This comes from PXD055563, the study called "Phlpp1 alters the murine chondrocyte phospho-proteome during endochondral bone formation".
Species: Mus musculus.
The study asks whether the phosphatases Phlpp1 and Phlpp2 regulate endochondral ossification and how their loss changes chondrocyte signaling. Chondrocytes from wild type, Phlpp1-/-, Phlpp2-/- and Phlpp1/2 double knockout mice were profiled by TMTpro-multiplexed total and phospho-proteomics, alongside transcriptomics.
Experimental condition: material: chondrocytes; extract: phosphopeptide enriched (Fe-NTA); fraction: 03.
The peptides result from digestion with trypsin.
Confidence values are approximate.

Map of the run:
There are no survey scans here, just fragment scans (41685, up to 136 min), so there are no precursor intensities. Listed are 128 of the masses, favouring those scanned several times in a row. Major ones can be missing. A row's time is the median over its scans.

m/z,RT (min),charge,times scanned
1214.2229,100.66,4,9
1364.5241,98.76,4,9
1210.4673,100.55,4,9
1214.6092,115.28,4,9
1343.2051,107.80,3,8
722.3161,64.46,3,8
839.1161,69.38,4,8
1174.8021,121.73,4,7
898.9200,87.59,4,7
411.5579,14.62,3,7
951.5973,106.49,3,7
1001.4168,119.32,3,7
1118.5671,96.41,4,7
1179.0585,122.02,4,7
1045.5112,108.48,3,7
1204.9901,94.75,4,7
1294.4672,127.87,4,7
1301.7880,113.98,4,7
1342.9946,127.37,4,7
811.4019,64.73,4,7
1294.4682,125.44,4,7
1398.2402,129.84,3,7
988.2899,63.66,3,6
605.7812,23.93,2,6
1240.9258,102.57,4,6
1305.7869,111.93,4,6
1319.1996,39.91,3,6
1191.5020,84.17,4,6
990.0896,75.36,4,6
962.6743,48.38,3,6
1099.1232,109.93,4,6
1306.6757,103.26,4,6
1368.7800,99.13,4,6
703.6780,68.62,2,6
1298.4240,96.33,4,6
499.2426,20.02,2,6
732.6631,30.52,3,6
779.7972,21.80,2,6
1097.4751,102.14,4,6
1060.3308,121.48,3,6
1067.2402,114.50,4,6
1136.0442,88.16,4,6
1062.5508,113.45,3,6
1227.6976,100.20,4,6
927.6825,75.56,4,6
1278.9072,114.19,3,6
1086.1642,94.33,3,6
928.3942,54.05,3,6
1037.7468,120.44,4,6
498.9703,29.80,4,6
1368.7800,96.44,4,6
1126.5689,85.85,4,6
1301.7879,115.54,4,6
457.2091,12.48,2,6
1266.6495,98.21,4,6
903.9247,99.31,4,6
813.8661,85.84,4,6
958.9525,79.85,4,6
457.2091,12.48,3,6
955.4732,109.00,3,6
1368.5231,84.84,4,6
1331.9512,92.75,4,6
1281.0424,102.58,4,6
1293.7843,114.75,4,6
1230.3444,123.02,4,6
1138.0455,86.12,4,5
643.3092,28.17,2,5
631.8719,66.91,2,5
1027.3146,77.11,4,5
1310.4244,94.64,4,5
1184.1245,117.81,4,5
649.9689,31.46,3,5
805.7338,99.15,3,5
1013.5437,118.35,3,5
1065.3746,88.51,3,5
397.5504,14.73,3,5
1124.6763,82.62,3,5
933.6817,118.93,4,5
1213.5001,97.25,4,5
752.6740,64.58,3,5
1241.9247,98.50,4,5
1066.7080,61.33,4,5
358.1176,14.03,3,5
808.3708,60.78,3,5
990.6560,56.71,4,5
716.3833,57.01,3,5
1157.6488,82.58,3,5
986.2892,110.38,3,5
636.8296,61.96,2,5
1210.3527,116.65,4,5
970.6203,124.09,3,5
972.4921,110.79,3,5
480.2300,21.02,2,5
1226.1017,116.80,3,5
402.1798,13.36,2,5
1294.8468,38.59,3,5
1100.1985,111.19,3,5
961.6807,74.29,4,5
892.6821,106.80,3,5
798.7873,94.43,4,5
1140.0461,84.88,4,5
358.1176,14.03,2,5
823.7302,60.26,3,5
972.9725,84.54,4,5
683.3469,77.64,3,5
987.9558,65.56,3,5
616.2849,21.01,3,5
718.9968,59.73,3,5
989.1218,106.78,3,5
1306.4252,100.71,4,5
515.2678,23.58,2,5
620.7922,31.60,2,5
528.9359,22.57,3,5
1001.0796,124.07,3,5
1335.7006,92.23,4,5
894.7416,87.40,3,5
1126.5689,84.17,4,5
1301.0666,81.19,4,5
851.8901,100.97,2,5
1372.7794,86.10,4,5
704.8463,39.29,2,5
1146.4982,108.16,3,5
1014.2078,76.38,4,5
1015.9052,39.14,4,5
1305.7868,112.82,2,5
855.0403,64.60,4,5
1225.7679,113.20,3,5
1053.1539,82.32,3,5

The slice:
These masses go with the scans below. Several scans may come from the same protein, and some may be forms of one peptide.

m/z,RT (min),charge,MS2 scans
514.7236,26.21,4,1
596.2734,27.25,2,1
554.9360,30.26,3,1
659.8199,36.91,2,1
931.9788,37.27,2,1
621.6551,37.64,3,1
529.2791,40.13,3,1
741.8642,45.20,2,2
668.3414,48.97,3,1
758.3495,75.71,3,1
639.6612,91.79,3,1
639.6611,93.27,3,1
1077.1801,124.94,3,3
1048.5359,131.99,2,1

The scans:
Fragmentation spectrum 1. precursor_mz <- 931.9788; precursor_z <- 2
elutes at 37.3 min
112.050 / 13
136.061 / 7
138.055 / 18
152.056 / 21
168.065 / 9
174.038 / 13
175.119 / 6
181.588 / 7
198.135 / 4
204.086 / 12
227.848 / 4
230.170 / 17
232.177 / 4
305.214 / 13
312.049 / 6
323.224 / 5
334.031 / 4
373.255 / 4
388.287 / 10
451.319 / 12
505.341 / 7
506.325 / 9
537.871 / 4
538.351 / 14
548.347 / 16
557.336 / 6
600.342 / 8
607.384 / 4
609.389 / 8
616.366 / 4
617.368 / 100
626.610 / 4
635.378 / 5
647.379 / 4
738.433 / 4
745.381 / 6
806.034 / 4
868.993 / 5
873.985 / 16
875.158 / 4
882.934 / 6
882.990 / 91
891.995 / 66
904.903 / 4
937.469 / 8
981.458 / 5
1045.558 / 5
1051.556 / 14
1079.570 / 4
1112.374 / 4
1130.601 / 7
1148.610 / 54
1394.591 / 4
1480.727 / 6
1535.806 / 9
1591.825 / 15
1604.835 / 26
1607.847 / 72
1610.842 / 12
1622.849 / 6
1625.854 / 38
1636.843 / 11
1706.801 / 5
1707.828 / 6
Shortlist:
- [TMTpro]-SRS[Phospho]PPSEEASK[TMTpro]: fairly high
Protein: Protein FRA10AC1 homolog (Fra10ac1, Q8BP78)
Peak identities:
- whole tag, 305.214
- y1+, 451.319
- y2+, 538.351
- b2+, 548.347
- y3+, 609.389
- b3-H3PO4+, 617.368
- y4+, 738.433
- parent-H3PO4++, 882.990
- y7+, 1051.556
- y8-H2O+, 1130.601
- y8+, 1148.610

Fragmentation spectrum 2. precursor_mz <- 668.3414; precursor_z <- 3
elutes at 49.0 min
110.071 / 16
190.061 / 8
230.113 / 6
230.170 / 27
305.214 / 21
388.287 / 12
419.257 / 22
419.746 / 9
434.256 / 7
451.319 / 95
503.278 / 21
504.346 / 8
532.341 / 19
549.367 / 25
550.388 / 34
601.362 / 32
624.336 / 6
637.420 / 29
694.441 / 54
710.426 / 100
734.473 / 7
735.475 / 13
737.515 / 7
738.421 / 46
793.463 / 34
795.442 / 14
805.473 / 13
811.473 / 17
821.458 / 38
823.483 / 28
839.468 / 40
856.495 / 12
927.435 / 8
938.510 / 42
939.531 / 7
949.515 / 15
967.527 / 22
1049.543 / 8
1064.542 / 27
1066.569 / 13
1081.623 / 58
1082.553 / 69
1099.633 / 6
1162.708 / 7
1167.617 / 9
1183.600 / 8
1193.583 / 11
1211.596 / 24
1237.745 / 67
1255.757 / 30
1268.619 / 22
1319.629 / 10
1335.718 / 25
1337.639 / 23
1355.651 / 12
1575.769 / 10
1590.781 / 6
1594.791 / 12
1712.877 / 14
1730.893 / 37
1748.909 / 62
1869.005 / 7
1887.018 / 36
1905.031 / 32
Shortlist:
- [TMTpro]-NLS[Phospho]HTQDEGSVK[TMTpro]: high
Protein: Uveal autoantigen with coiled-coil domains and ankyrin repeats (Uaca, Q8CGB3)
Peak identities:
- imm H, 110.071
- internal TQ, 230.113
- whole tag, 305.214
- b1+, 419.257
- y1+, 451.319
- a2+, 504.346
- b2+, 532.341
- y2+, 550.388
- b3-H3PO4+, 601.362
- y3+, 637.420
- y4+, 694.441
- b4-H3PO4+, 738.421
- y5-H2O+, 805.473
- y5+, 823.483
- b5-H3PO4+, 839.468
- y6+, 938.510
- b6-H3PO4+, 967.527
- y7-NH3+, 1049.543
- y7+, 1066.569
- b7-H3PO4+, 1082.553
- y8+, 1167.617
- b8-H3PO4+, 1211.596
- b9-H3PO4+, 1268.619
- b10-H3PO4+, 1355.651

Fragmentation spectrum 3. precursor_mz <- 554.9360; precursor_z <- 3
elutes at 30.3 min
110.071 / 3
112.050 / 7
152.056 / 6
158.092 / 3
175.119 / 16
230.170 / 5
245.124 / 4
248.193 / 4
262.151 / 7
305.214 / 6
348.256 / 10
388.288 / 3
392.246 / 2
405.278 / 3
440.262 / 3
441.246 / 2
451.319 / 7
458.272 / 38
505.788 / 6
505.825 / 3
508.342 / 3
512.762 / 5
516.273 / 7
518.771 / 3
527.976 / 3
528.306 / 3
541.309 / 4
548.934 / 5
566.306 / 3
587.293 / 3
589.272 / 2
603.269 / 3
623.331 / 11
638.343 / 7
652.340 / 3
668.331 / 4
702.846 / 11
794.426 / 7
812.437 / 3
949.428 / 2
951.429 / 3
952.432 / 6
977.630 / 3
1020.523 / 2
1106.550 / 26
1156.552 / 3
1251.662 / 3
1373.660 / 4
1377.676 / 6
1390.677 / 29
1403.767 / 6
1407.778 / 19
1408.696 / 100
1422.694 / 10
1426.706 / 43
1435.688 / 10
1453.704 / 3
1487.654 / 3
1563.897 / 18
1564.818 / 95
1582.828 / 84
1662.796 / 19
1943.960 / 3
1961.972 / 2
Shortlist:
- [TMTpro]-SSSGMGGRT[Phospho]PVSR: high
Protein: RNA binding motif protein, X-linked-like-1 (Rbmxl1, Q91VM5)
Peak identities:
- y1-NH3+, 158.092
- y1+, 175.119
- y2-NH3+, 245.124
- y2+, 262.151
- whole tag, 305.214
- b1+, 392.246
- y4-H2O+, 440.262
- y4-NH3+, 441.246
- y4+, 458.272
- b8++, 512.762
- y5-H3PO4+, 541.309
- parent-H2O+++, 548.934
- b3+, 566.306
- y12-H3PO4++, 587.293
- b9++, 603.269
- b4+, 623.331
- b11-H3PO4++, 652.340
- parent+, 1662.796

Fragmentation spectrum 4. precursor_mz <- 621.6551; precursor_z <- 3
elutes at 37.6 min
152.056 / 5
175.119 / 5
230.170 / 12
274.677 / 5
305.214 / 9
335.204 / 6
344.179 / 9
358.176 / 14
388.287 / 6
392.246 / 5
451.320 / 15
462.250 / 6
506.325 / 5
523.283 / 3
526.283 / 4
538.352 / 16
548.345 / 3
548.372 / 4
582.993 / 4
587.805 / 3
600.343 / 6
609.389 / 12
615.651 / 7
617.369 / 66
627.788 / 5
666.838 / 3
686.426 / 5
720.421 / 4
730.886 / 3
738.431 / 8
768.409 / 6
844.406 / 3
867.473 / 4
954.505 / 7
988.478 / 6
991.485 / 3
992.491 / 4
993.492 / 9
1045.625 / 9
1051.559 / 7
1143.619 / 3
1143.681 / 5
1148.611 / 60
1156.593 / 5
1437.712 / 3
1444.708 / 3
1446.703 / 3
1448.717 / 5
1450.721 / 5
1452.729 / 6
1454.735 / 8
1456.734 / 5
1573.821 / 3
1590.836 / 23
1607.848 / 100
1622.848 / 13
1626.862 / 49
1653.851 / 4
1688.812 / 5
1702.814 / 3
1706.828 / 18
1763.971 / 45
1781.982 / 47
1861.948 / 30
Same neutral mass as scan 1, in a different charge state and at about the same time. Shared peaks include scan 1's b2+, y1+, y2+, y3+, y4+, y7+ and y8+.
Shortlist:
- [TMTpro]-SRS[Phospho]PPSEEASK[TMTpro]: high
Protein: Protein FRA10AC1 homolog (Fra10ac1, Q8BP78)
Peak identities:
- b2++, 274.677
- whole tag, 305.214
- b3++, 358.176
- b1+, 392.246
- y1+, 451.320
- y7++, 526.283
- y2+, 538.352
- b2+, 548.345
- y3+, 609.389
- parent-H2O+++, 615.651
- b3-H3PO4+, 617.369
- b8++, 627.788
- y4-H2O+, 720.421
- y4+, 738.431
- y5+, 867.473
- y6+, 954.505
- y7+, 1051.559
- y8+, 1148.611
- b8-H3PO4+, 1156.593

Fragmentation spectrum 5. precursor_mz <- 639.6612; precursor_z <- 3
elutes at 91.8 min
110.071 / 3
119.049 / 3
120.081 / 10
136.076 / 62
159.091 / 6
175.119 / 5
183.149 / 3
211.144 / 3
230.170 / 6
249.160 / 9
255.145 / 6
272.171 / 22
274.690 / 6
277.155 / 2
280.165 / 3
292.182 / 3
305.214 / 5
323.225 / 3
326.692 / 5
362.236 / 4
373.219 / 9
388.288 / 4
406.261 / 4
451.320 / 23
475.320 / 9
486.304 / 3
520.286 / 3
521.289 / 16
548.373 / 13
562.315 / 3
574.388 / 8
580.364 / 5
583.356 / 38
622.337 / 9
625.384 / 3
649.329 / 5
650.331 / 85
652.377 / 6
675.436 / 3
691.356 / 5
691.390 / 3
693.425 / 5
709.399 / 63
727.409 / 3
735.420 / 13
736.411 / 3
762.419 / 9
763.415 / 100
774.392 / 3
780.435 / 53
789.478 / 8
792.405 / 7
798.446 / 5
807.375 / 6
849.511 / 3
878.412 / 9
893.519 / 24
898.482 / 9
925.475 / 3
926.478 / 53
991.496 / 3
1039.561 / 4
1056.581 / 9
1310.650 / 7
Shortlist:
- [TMTpro]-TDEIYIAGS[Phospho]PLTPR: high
Protein: Retinoblastoma-like protein 2 (Rbl2, Q64700)
Peak identities:
- imm Y, 136.076
- y1+, 175.119
- internal PL-CO, 183.149
- internal PL, 211.144
- internal IY-CO, 249.160
- y2-NH3+, 255.145
- y2+, 272.171
- internal IY, 277.155
- y5++, 292.182
- whole tag, 305.214
- y6-H3PO4++, 326.692
- y3+, 373.219
- b1+, 406.261
- y4+, 486.304
- b2+, 521.289
- y5+, 583.356
- a3+, 622.337
- b3+, 650.331
- y6-H3PO4+, 652.377
- y7-H3PO4+, 709.399
- a4+, 735.420
- b4+, 763.415
- y8-H3PO4+, 780.435
- y7+, 807.375
- y8+, 878.412
- y9-H3PO4+, 893.519
- a5+, 898.482
- b5+, 926.478
- y9+, 991.496
- b6+, 1039.561
- y10-H3PO4+, 1056.581

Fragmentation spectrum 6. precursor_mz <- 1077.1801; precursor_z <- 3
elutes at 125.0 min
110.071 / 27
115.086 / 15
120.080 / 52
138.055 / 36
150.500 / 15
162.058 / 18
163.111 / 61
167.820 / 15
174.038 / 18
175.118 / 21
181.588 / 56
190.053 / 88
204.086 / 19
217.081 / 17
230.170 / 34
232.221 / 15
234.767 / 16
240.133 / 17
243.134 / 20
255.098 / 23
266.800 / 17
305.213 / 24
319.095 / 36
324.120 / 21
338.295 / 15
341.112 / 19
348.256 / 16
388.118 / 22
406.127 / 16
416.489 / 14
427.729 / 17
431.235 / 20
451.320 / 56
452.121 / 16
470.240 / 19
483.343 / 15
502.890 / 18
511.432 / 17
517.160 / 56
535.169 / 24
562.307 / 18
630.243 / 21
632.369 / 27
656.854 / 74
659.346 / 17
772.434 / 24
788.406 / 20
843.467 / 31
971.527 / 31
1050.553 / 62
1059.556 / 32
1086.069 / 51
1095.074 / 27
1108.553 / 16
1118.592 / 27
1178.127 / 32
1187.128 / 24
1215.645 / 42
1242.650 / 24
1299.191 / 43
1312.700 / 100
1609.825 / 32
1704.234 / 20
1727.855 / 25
Shortlist:
- [Acetyl]-M[Oxidation]ESELEALAPRPAS[Phospho]PAEPPFQALVEAAGGR: high
Protein: Uncharacterized protein C2orf72 homolog (Q9CYS6)
Peak identities:
- imm F, 120.080
- a1+, 162.058
- y1+, 175.118
- b1+, 190.053
- internal ES, 217.081
- internal EL, 243.134
- b2-CH4SO+, 255.098
- b2+, 319.095
- b3-H2O+, 388.118
- b3+, 406.127
- y5+, 431.235
- internal PPFQ, 470.240
- b4-H2O+, 517.160
- b4+, 535.169
- b5-H2O+, 630.243
- y13++, 656.854
- y7+, 659.346
- y8+, 772.434
- y9+, 843.467
- y10+, 971.527
- y21-H3PO4++, 1050.553
- y22-H3PO4++, 1086.069
- y11+, 1118.592
- y24-H3PO4++, 1178.127
- y12+, 1215.645
- y25-H3PO4++, 1242.650
- y26-H3PO4++, 1299.191
- y13+, 1312.700
- y16+, 1609.825

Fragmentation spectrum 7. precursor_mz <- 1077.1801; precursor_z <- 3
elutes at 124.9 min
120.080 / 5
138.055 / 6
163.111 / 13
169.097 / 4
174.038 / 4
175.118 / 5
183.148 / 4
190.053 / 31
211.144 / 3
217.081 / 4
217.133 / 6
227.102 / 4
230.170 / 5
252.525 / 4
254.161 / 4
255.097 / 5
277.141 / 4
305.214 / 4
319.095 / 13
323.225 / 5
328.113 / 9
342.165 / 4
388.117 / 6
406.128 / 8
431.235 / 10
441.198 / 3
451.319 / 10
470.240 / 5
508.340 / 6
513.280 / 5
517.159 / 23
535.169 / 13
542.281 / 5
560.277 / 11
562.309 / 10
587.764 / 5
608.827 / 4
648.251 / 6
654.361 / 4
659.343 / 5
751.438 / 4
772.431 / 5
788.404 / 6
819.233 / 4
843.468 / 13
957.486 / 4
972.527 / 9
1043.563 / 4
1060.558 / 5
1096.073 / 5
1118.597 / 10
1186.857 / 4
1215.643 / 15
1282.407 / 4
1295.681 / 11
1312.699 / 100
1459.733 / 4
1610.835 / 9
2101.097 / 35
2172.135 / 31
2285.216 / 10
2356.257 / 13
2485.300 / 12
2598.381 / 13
The same precursor as scan 6 and at about the same time. Shared peaks include that scan's y1+, y5+, y7+, y8+, y9+, y11+, y12+ and y13+.
Shortlist:
- [Acetyl]-M[Oxidation]ESELEALAPRPAS[Phospho]PAEPPFQALVEAAGGR: fairly high
Protein: Uncharacterized protein C2orf72 homolog (Q9CYS6)
Peak identities:
- imm F, 120.080
- internal AP, 169.097
- y1+, 175.118
- b1+, 190.053
- internal ES, 217.081
- internal EP, 227.102
- internal PR, 254.161
- b2-CH4SO+, 255.097
- b2+, 319.095
- b3-H2O+, 388.117
- b3+, 406.128
- y5+, 431.235
- internal PPFQ, 470.240
- b4-H2O+, 517.159
- b4+, 535.169
- y6+, 560.277
- b5+, 648.251
- internal PPFQAL, 654.361
- y7+, 659.343
- y8+, 772.431
- y9+, 843.468
- y11+, 1118.597
- y12+, 1215.643
- y13-NH3+, 1295.681
- y13+, 1312.699

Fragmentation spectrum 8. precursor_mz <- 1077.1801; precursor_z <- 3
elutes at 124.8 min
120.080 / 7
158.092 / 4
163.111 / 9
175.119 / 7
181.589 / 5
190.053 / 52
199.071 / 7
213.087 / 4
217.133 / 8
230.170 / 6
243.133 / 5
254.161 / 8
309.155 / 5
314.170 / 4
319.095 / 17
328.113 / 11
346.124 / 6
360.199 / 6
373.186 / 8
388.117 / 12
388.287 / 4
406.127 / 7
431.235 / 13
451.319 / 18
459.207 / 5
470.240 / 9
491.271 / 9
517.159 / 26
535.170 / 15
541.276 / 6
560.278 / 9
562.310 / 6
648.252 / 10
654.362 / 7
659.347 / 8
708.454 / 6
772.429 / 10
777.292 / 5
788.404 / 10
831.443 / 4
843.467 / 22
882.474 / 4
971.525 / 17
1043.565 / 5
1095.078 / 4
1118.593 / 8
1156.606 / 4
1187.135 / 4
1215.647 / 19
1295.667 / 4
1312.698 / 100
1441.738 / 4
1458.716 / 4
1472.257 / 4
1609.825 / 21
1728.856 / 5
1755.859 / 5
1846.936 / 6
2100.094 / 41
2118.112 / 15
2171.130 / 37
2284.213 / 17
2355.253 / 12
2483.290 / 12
Same precursor as scan 6 and at about the same time. Shared peaks include scan 6's y7+, y8+, y9+, y10+, y11+, y12+, y13+ and y16+.
Shortlist:
- [Acetyl]-M[Oxidation]ESELEALAPRPAS[Phospho]PAEPPFQALVEAAGGR: high
Protein: Uncharacterized protein C2orf72 homolog (Q9CYS6)
Peak identities:
- imm F, 120.080
- y1-NH3+, 158.092
- y1+, 175.119
- b1+, 190.053
- internal EL, 243.133
- internal PR, 254.161
- internal LEA, 314.170
- b2+, 319.095
- internal ESE-H2O, 328.113
- internal ESE, 346.124
- y4+, 360.199
- internal PFQ, 373.186
- b3-H2O+, 388.117
- b3+, 406.127
- y5+, 431.235
- internal ESEL, 459.207
- internal PPFQ, 470.240
- b4-H2O+, 517.159
- b4+, 535.170
- internal PPFQA, 541.276
- y6+, 560.278
- b5+, 648.252
- internal PPFQAL, 654.362
- y7+, 659.347
- y8+, 772.429
- b6+, 777.292
- y9+, 843.467
- y10+, 971.525
- y11+, 1118.593
- y12+, 1215.647
- y13-NH3+, 1295.667
- y13+, 1312.698
- y14+, 1441.738
- y16+, 1609.825
- y19-H3PO4+, 1846.936
- y21-H3PO4+, 2100.094
- y22-H3PO4+, 2171.130
- y23-H3PO4+, 2284.213
- y24-H3PO4+, 2355.253

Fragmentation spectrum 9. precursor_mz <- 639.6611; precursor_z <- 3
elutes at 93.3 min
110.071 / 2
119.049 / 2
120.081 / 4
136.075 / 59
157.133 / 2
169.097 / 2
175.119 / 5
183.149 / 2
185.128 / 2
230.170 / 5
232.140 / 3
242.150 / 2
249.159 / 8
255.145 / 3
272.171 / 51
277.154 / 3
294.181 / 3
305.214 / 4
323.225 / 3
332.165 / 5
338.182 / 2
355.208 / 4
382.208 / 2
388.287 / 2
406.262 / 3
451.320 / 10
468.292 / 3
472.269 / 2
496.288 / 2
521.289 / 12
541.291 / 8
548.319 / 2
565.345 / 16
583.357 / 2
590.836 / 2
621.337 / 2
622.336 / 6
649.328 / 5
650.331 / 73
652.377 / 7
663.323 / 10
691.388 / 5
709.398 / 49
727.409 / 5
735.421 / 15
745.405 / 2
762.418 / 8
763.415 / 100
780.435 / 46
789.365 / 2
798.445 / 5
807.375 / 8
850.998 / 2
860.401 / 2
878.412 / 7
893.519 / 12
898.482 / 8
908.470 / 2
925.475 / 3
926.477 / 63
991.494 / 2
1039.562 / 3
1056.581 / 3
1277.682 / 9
The same precursor as scan 5. A modification may sit on another residue here, which would move the fragments between the two sites. The peaks in common include scan 5's b4+, b5+, b6+, y1+, y2+, y7+, y8+ and y9+.
Shortlist:
- [TMTpro]-TDEIYIAGSPLT[Phospho]PR: high
Protein: Retinoblastoma-like protein 2 (Rbl2, Q64700)
Peak identities:
- imm Y, 136.075
- internal IA-CO, 157.133
- y1+, 175.119
- internal IA, 185.128
- internal IAG, 242.150
- internal IY-CO, 249.159
- y2-NH3+, 255.145
- y2+, 272.171
- internal IY, 277.154
- whole tag, 305.214
- y5++, 332.165
- y3-H3PO4+, 355.208
- b1+, 406.262
- y4-H3PO4+, 468.292
- b2+, 521.289
- y5-H3PO4+, 565.345
- a3+, 622.336
- b3+, 650.331
- y6-H3PO4+, 652.377
- y5+, 663.323
- y7-H3PO4+, 709.398
- a4+, 735.421
- b4-H2O+, 745.405
- b4+, 763.415
- y8-H3PO4+, 780.435
- y7-H2O+, 789.365
- y7+, 807.375
- y8-H2O+, 860.401
- y8+, 878.412
- y9-H3PO4+, 893.519
- a5+, 898.482
- b5-H2O+, 908.470
- b5+, 926.477
- y9+, 991.494
- b6+, 1039.562
- y10-H3PO4+, 1056.581

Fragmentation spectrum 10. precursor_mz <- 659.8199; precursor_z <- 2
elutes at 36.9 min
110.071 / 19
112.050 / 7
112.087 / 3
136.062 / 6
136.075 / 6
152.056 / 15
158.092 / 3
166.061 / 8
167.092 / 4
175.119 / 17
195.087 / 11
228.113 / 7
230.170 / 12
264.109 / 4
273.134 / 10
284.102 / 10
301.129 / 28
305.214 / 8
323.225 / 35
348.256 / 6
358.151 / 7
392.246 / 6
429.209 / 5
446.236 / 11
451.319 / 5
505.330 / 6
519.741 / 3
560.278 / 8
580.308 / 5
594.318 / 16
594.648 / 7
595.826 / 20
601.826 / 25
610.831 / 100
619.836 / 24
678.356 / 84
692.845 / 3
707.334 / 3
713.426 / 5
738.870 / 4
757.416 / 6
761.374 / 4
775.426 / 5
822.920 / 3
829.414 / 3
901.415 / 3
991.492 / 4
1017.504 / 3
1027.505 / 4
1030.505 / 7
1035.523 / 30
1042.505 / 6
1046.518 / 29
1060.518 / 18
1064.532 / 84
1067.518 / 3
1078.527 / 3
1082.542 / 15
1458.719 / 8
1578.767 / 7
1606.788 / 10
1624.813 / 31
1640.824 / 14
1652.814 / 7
Shortlist:
- [TMTpro]-SLSS[Phospho]NPSSR: low
- [TMTpro]-SLS[Phospho]SNPSSR: very low
Too few site-determining ions to place the modification firmly.
Protein: Microtubule-associated serine/threonine-protein kinase 3 (Mast3, Q3U214) (or a close relative)
Peak identities, assuming the first:
- imm R-NH3, 112.087
- y1-NH3+, 158.092
- y1+, 175.119
- whole tag, 305.214
- b1+, 392.246
- y4-NH3+, 429.209
- y4+, 446.236
- b2+, 505.330
- y5+, 560.278
- parent-H3PO4++, 610.831
- b5-H3PO4+, 775.426
- y8-H3PO4+, 829.414

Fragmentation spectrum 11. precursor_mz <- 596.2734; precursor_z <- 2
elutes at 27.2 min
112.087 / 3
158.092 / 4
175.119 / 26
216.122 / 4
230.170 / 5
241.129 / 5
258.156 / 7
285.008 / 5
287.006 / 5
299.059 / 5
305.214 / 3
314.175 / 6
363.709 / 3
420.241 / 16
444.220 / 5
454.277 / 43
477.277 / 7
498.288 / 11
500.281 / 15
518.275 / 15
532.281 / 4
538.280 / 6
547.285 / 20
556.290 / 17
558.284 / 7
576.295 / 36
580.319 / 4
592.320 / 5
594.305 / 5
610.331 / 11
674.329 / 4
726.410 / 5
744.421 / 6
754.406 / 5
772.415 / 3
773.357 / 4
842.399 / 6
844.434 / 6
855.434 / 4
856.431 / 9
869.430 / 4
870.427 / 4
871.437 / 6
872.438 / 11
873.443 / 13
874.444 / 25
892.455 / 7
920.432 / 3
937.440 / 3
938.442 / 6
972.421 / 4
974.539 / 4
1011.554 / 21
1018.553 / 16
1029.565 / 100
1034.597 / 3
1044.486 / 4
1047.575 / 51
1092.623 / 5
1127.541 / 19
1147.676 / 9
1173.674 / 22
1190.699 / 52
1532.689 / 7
Shortlist:
- [TMTpro]-DSS[Phospho]PVM[Oxidation]R: fairly high
- [TMTpro]-DS[Phospho]SPVM[Oxidation]R: very low
Too few site-determining ions to place the modification firmly.
Protein: Retinoblastoma-like protein 2 (Rbl2, Q64700)
Peak identities, assuming the first:
- imm R-NH3, 112.087
- y1-NH3+, 158.092
- y1+, 175.119
- y2-CH4SO+, 258.156
- whole tag, 305.214
- b1+, 420.241
- y4-CH4SO+, 454.277
- y4+, 518.275
- parent-H3PO4++, 547.285
- b3-H3PO4+, 576.295
- y6-H3PO4+, 674.329
- b5-H3PO4+, 772.415

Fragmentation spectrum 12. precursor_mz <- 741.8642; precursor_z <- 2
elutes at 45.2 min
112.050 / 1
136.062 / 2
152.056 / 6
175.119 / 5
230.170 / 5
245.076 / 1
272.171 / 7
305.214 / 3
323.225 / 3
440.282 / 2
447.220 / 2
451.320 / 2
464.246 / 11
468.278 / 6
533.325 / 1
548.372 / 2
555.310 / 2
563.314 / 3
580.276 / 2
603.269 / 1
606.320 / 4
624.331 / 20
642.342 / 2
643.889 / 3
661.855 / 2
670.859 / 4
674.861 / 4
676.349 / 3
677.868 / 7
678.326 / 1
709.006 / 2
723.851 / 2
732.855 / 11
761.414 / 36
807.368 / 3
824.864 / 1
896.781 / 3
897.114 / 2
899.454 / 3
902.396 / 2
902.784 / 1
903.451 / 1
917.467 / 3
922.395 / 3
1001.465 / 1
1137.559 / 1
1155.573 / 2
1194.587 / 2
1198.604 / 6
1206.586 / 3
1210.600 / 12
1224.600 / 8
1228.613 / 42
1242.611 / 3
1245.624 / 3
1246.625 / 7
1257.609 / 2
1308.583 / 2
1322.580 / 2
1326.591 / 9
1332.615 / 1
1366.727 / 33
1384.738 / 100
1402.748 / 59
Shortlist:
- [TMTpro]-YSS[Phospho]PTVSTTR: high
Protein: Retinoblastoma-like protein 2 (Rbl2, Q64700)
Peak identities:
- y1+, 175.119
- whole tag, 305.214
- a1+, 440.282
- y4-NH3+, 447.220
- y4+, 464.246
- b1+, 468.278
- b2+, 555.310
- y5+, 563.314
- b3-H3PO4+, 624.331
- parent-H2O++, 732.855
- y7+, 761.414
- b5-H2O+, 902.396
- y9-H3PO4+, 917.467
- b6-H2O+, 1001.465

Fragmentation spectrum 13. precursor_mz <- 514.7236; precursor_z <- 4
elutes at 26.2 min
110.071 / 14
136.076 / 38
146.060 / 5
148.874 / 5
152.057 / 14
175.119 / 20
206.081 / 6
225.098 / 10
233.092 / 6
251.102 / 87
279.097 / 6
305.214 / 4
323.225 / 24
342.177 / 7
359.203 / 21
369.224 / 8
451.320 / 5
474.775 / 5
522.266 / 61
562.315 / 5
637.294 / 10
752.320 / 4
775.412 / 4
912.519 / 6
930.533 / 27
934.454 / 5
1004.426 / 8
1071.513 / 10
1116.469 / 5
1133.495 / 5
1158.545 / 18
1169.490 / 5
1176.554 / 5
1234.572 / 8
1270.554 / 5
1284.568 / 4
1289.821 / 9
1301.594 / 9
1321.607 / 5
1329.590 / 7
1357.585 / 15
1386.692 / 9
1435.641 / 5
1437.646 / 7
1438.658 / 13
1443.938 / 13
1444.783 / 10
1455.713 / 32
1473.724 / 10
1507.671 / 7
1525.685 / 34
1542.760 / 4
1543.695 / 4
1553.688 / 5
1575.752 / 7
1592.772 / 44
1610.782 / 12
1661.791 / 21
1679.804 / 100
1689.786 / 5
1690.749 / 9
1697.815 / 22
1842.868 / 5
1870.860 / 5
Shortlist:
- [TMTpro]-DY[Phospho]SHSSSRDDYPSR: low
- [TMTpro]-DYS[Phospho]HSSSRDDYPSR: very low
- [TMTpro]-DYSHS[Phospho]SSRDDYPSR: very low
- [TMTpro]-DYSHSS[Phospho]SRDDYPSR: very low
Too few site-determining ions to place the modification firmly.
Protein: RNA binding motif protein, X-linked-like-1 (Rbmxl1, Q91VM5)
Peak identities, assuming the first:
- imm H, 110.071
- imm Y, 136.076
- y1+, 175.119
- whole tag, 305.214
- y3-NH3+, 342.177
- y3+, 359.203
- y4+, 522.266
- y5+, 637.294
- y6+, 752.320

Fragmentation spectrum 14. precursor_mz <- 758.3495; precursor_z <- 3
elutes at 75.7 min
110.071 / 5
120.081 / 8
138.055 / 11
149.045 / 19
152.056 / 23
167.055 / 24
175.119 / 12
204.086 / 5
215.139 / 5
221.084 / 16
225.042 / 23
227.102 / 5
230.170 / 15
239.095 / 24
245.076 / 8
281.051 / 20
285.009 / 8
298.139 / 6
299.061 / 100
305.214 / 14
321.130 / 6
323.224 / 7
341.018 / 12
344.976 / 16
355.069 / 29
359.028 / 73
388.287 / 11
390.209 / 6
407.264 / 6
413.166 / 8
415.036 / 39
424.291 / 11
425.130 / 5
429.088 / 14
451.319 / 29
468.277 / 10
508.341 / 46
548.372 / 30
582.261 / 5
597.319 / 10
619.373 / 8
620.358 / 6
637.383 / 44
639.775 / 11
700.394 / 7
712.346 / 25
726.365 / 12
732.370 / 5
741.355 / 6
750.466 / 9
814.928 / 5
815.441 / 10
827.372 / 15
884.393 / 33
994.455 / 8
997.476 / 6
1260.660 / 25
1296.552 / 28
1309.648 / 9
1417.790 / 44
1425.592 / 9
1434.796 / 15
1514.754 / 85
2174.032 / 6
Shortlist:
- [TMTpro]-YEDDGIS[Phospho]DDEIEGK[TMTpro]: high
Protein: Lysine-specific demethylase 2A (Kdm2a, P59997)
Peak identities:
- whole tag, 305.214
- y1+, 451.319
- b1+, 468.277
- y2+, 508.341
- b2+, 597.319
- y3-H2O+, 619.373
- y3-NH3+, 620.358
- y3+, 637.383
- b3+, 712.346
- y4+, 750.466
- b4+, 827.372
- b5+, 884.393
- b6+, 997.476
- b9-H3PO4+, 1296.552
- b10-H3PO4+, 1425.592

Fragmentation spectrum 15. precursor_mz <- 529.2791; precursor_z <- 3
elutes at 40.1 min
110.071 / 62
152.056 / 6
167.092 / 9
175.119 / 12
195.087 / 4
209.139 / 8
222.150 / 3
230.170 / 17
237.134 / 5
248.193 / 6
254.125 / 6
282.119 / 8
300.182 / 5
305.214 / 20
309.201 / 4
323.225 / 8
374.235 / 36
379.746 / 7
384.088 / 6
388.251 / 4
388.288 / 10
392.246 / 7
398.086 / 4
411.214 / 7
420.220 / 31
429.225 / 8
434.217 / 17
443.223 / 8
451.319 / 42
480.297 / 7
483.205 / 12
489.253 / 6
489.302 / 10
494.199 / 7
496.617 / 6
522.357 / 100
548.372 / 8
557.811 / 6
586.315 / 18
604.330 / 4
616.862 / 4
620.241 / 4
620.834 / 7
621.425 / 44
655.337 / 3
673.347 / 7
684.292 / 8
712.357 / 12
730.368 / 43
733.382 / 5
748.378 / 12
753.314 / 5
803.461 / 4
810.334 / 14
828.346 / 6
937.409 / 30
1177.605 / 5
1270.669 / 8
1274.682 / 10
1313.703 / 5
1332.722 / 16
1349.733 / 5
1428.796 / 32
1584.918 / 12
Shortlist:
- [TMTpro]-S[Phospho]PDSGHVAK[TMTpro]: high
Protein: Axin-1 (Axin1, O35625)
Peak identities:
- imm H, 110.071
- internal GH-CO, 167.092
- internal GH, 195.087
- internal HV-CO, 209.139
- internal HV, 237.134
- internal SGH, 282.119
- whole tag, 305.214
- y4++, 379.746
- b6-H3PO4++, 434.217
- y1+, 451.319
- b6++, 483.205
- internal PDSGH, 494.199
- parent-H3PO4+++, 496.617
- y2+, 522.357
- y8++, 557.811
- b3-H3PO4+, 586.315
- y3+, 621.425
- b4-H3PO4+, 673.347
- b3+, 684.292
- b5-H3PO4+, 730.368
- b4-H2O+, 753.314
- b5-H2O+, 810.334
- b5+, 828.346

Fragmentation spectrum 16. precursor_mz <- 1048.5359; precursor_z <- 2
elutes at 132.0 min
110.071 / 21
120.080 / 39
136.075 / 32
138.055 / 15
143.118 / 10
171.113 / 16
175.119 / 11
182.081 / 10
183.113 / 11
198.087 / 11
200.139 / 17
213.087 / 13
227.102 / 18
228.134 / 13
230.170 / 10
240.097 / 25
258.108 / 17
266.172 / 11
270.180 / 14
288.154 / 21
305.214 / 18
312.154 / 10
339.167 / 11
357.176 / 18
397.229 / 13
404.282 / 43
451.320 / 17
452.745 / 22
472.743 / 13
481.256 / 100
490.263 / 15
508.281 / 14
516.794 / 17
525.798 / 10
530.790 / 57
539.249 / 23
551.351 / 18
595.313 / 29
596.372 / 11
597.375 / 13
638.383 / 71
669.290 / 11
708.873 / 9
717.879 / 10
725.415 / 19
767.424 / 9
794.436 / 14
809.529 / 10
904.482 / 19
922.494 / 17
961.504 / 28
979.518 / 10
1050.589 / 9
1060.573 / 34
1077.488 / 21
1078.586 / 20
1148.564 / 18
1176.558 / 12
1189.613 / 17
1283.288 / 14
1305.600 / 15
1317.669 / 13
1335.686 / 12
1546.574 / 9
Shortlist:
- [TMTpro]-VFSSS[Phospho]QGVEQVVLGLY: fairly high
Protein: U6 snRNA-associated Sm-like protein LSm8 (Lsm8, Q6ZWM4)
Peak identities:
- imm F, 120.080
- imm Y, 136.075
- y1+, 182.081
- internal VLG, 270.180
- whole tag, 305.214
- internal VEQ-H2O, 339.167
- internal VEQ, 357.176
- b1+, 404.282
- b2+, 551.351
- b3+, 638.383
- b4+, 725.415
- b5-H3PO4+, 794.436
- b6-H3PO4+, 922.494
- b7-H3PO4+, 979.518
- b7+, 1077.488
- b8-H3PO4+, 1078.586
- a8+, 1148.564
- b8+, 1176.558
- b9+, 1305.600
- b10-H3PO4+, 1335.686

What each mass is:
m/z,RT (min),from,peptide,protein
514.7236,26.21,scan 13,[TMTpro]-DY[Phospho]SHSSSRDDYPSR (site uncertain),Rbmxl1
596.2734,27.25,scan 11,[TMTpro]-DSS[Phospho]PVM[Oxidation]R (site uncertain),Rbl2
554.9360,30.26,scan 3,[TMTpro]-SSSGMGGRT[Phospho]PVSR,Rbmxl1
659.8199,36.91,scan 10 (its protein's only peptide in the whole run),[TMTpro]-SLSS[Phospho]NPSSR (site uncertain),Mast3 (or a close relative) (rests on one peptide)
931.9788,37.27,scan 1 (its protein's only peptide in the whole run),[TMTpro]-SRS[Phospho]PPSEEASK[TMTpro],Fra10ac1 (rests on one peptide)
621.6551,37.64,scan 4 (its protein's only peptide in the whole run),[TMTpro]-SRS[Phospho]PPSEEASK[TMTpro],Fra10ac1 (rests on one peptide)
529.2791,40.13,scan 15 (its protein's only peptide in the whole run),[TMTpro]-S[Phospho]PDSGHVAK[TMTpro],Axin1 (rests on one peptide)
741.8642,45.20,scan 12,[TMTpro]-YSS[Phospho]PTVSTTR,Rbl2
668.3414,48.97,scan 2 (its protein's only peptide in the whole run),[TMTpro]-NLS[Phospho]HTQDEGSVK[TMTpro],Uaca (rests on one peptide)
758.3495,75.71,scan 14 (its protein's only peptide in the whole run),[TMTpro]-YEDDGIS[Phospho]DDEIEGK[TMTpro],Kdm2a (rests on one peptide)
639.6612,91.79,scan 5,[TMTpro]-TDEIYIAGS[Phospho]PLTPR,Rbl2
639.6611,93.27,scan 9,[TMTpro]-TDEIYIAGSPLT[Phospho]PR,Rbl2
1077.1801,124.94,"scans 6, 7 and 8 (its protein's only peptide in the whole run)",[Acetyl]-M[Oxidation]ESELEALAPRPAS[Phospho]PAEPPFQALVEAAGGR,Uncharacterized protein C2orf72 homolog (Q9CYS6) (rests on one peptide)
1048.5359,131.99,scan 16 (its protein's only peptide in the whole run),[TMTpro]-VFSSS[Phospho]QGVEQVVLGLY,Lsm8 (rests on one peptide)

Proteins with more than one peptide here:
- Scans 3 and 13: 2 peptides of RNA binding motif protein, X-linked-like-1 (Rbmxl1, Q91VM5). These scans cover residues 170-182 and 242-255 of its 388 residues.
- Scans 5, 9, 11 and 12: 3 peptides of Retinoblastoma-like protein 2 (Rbl2, Q64700). These scans cover residues 628-641, 667-676 and 958-964 of its 1135 residues.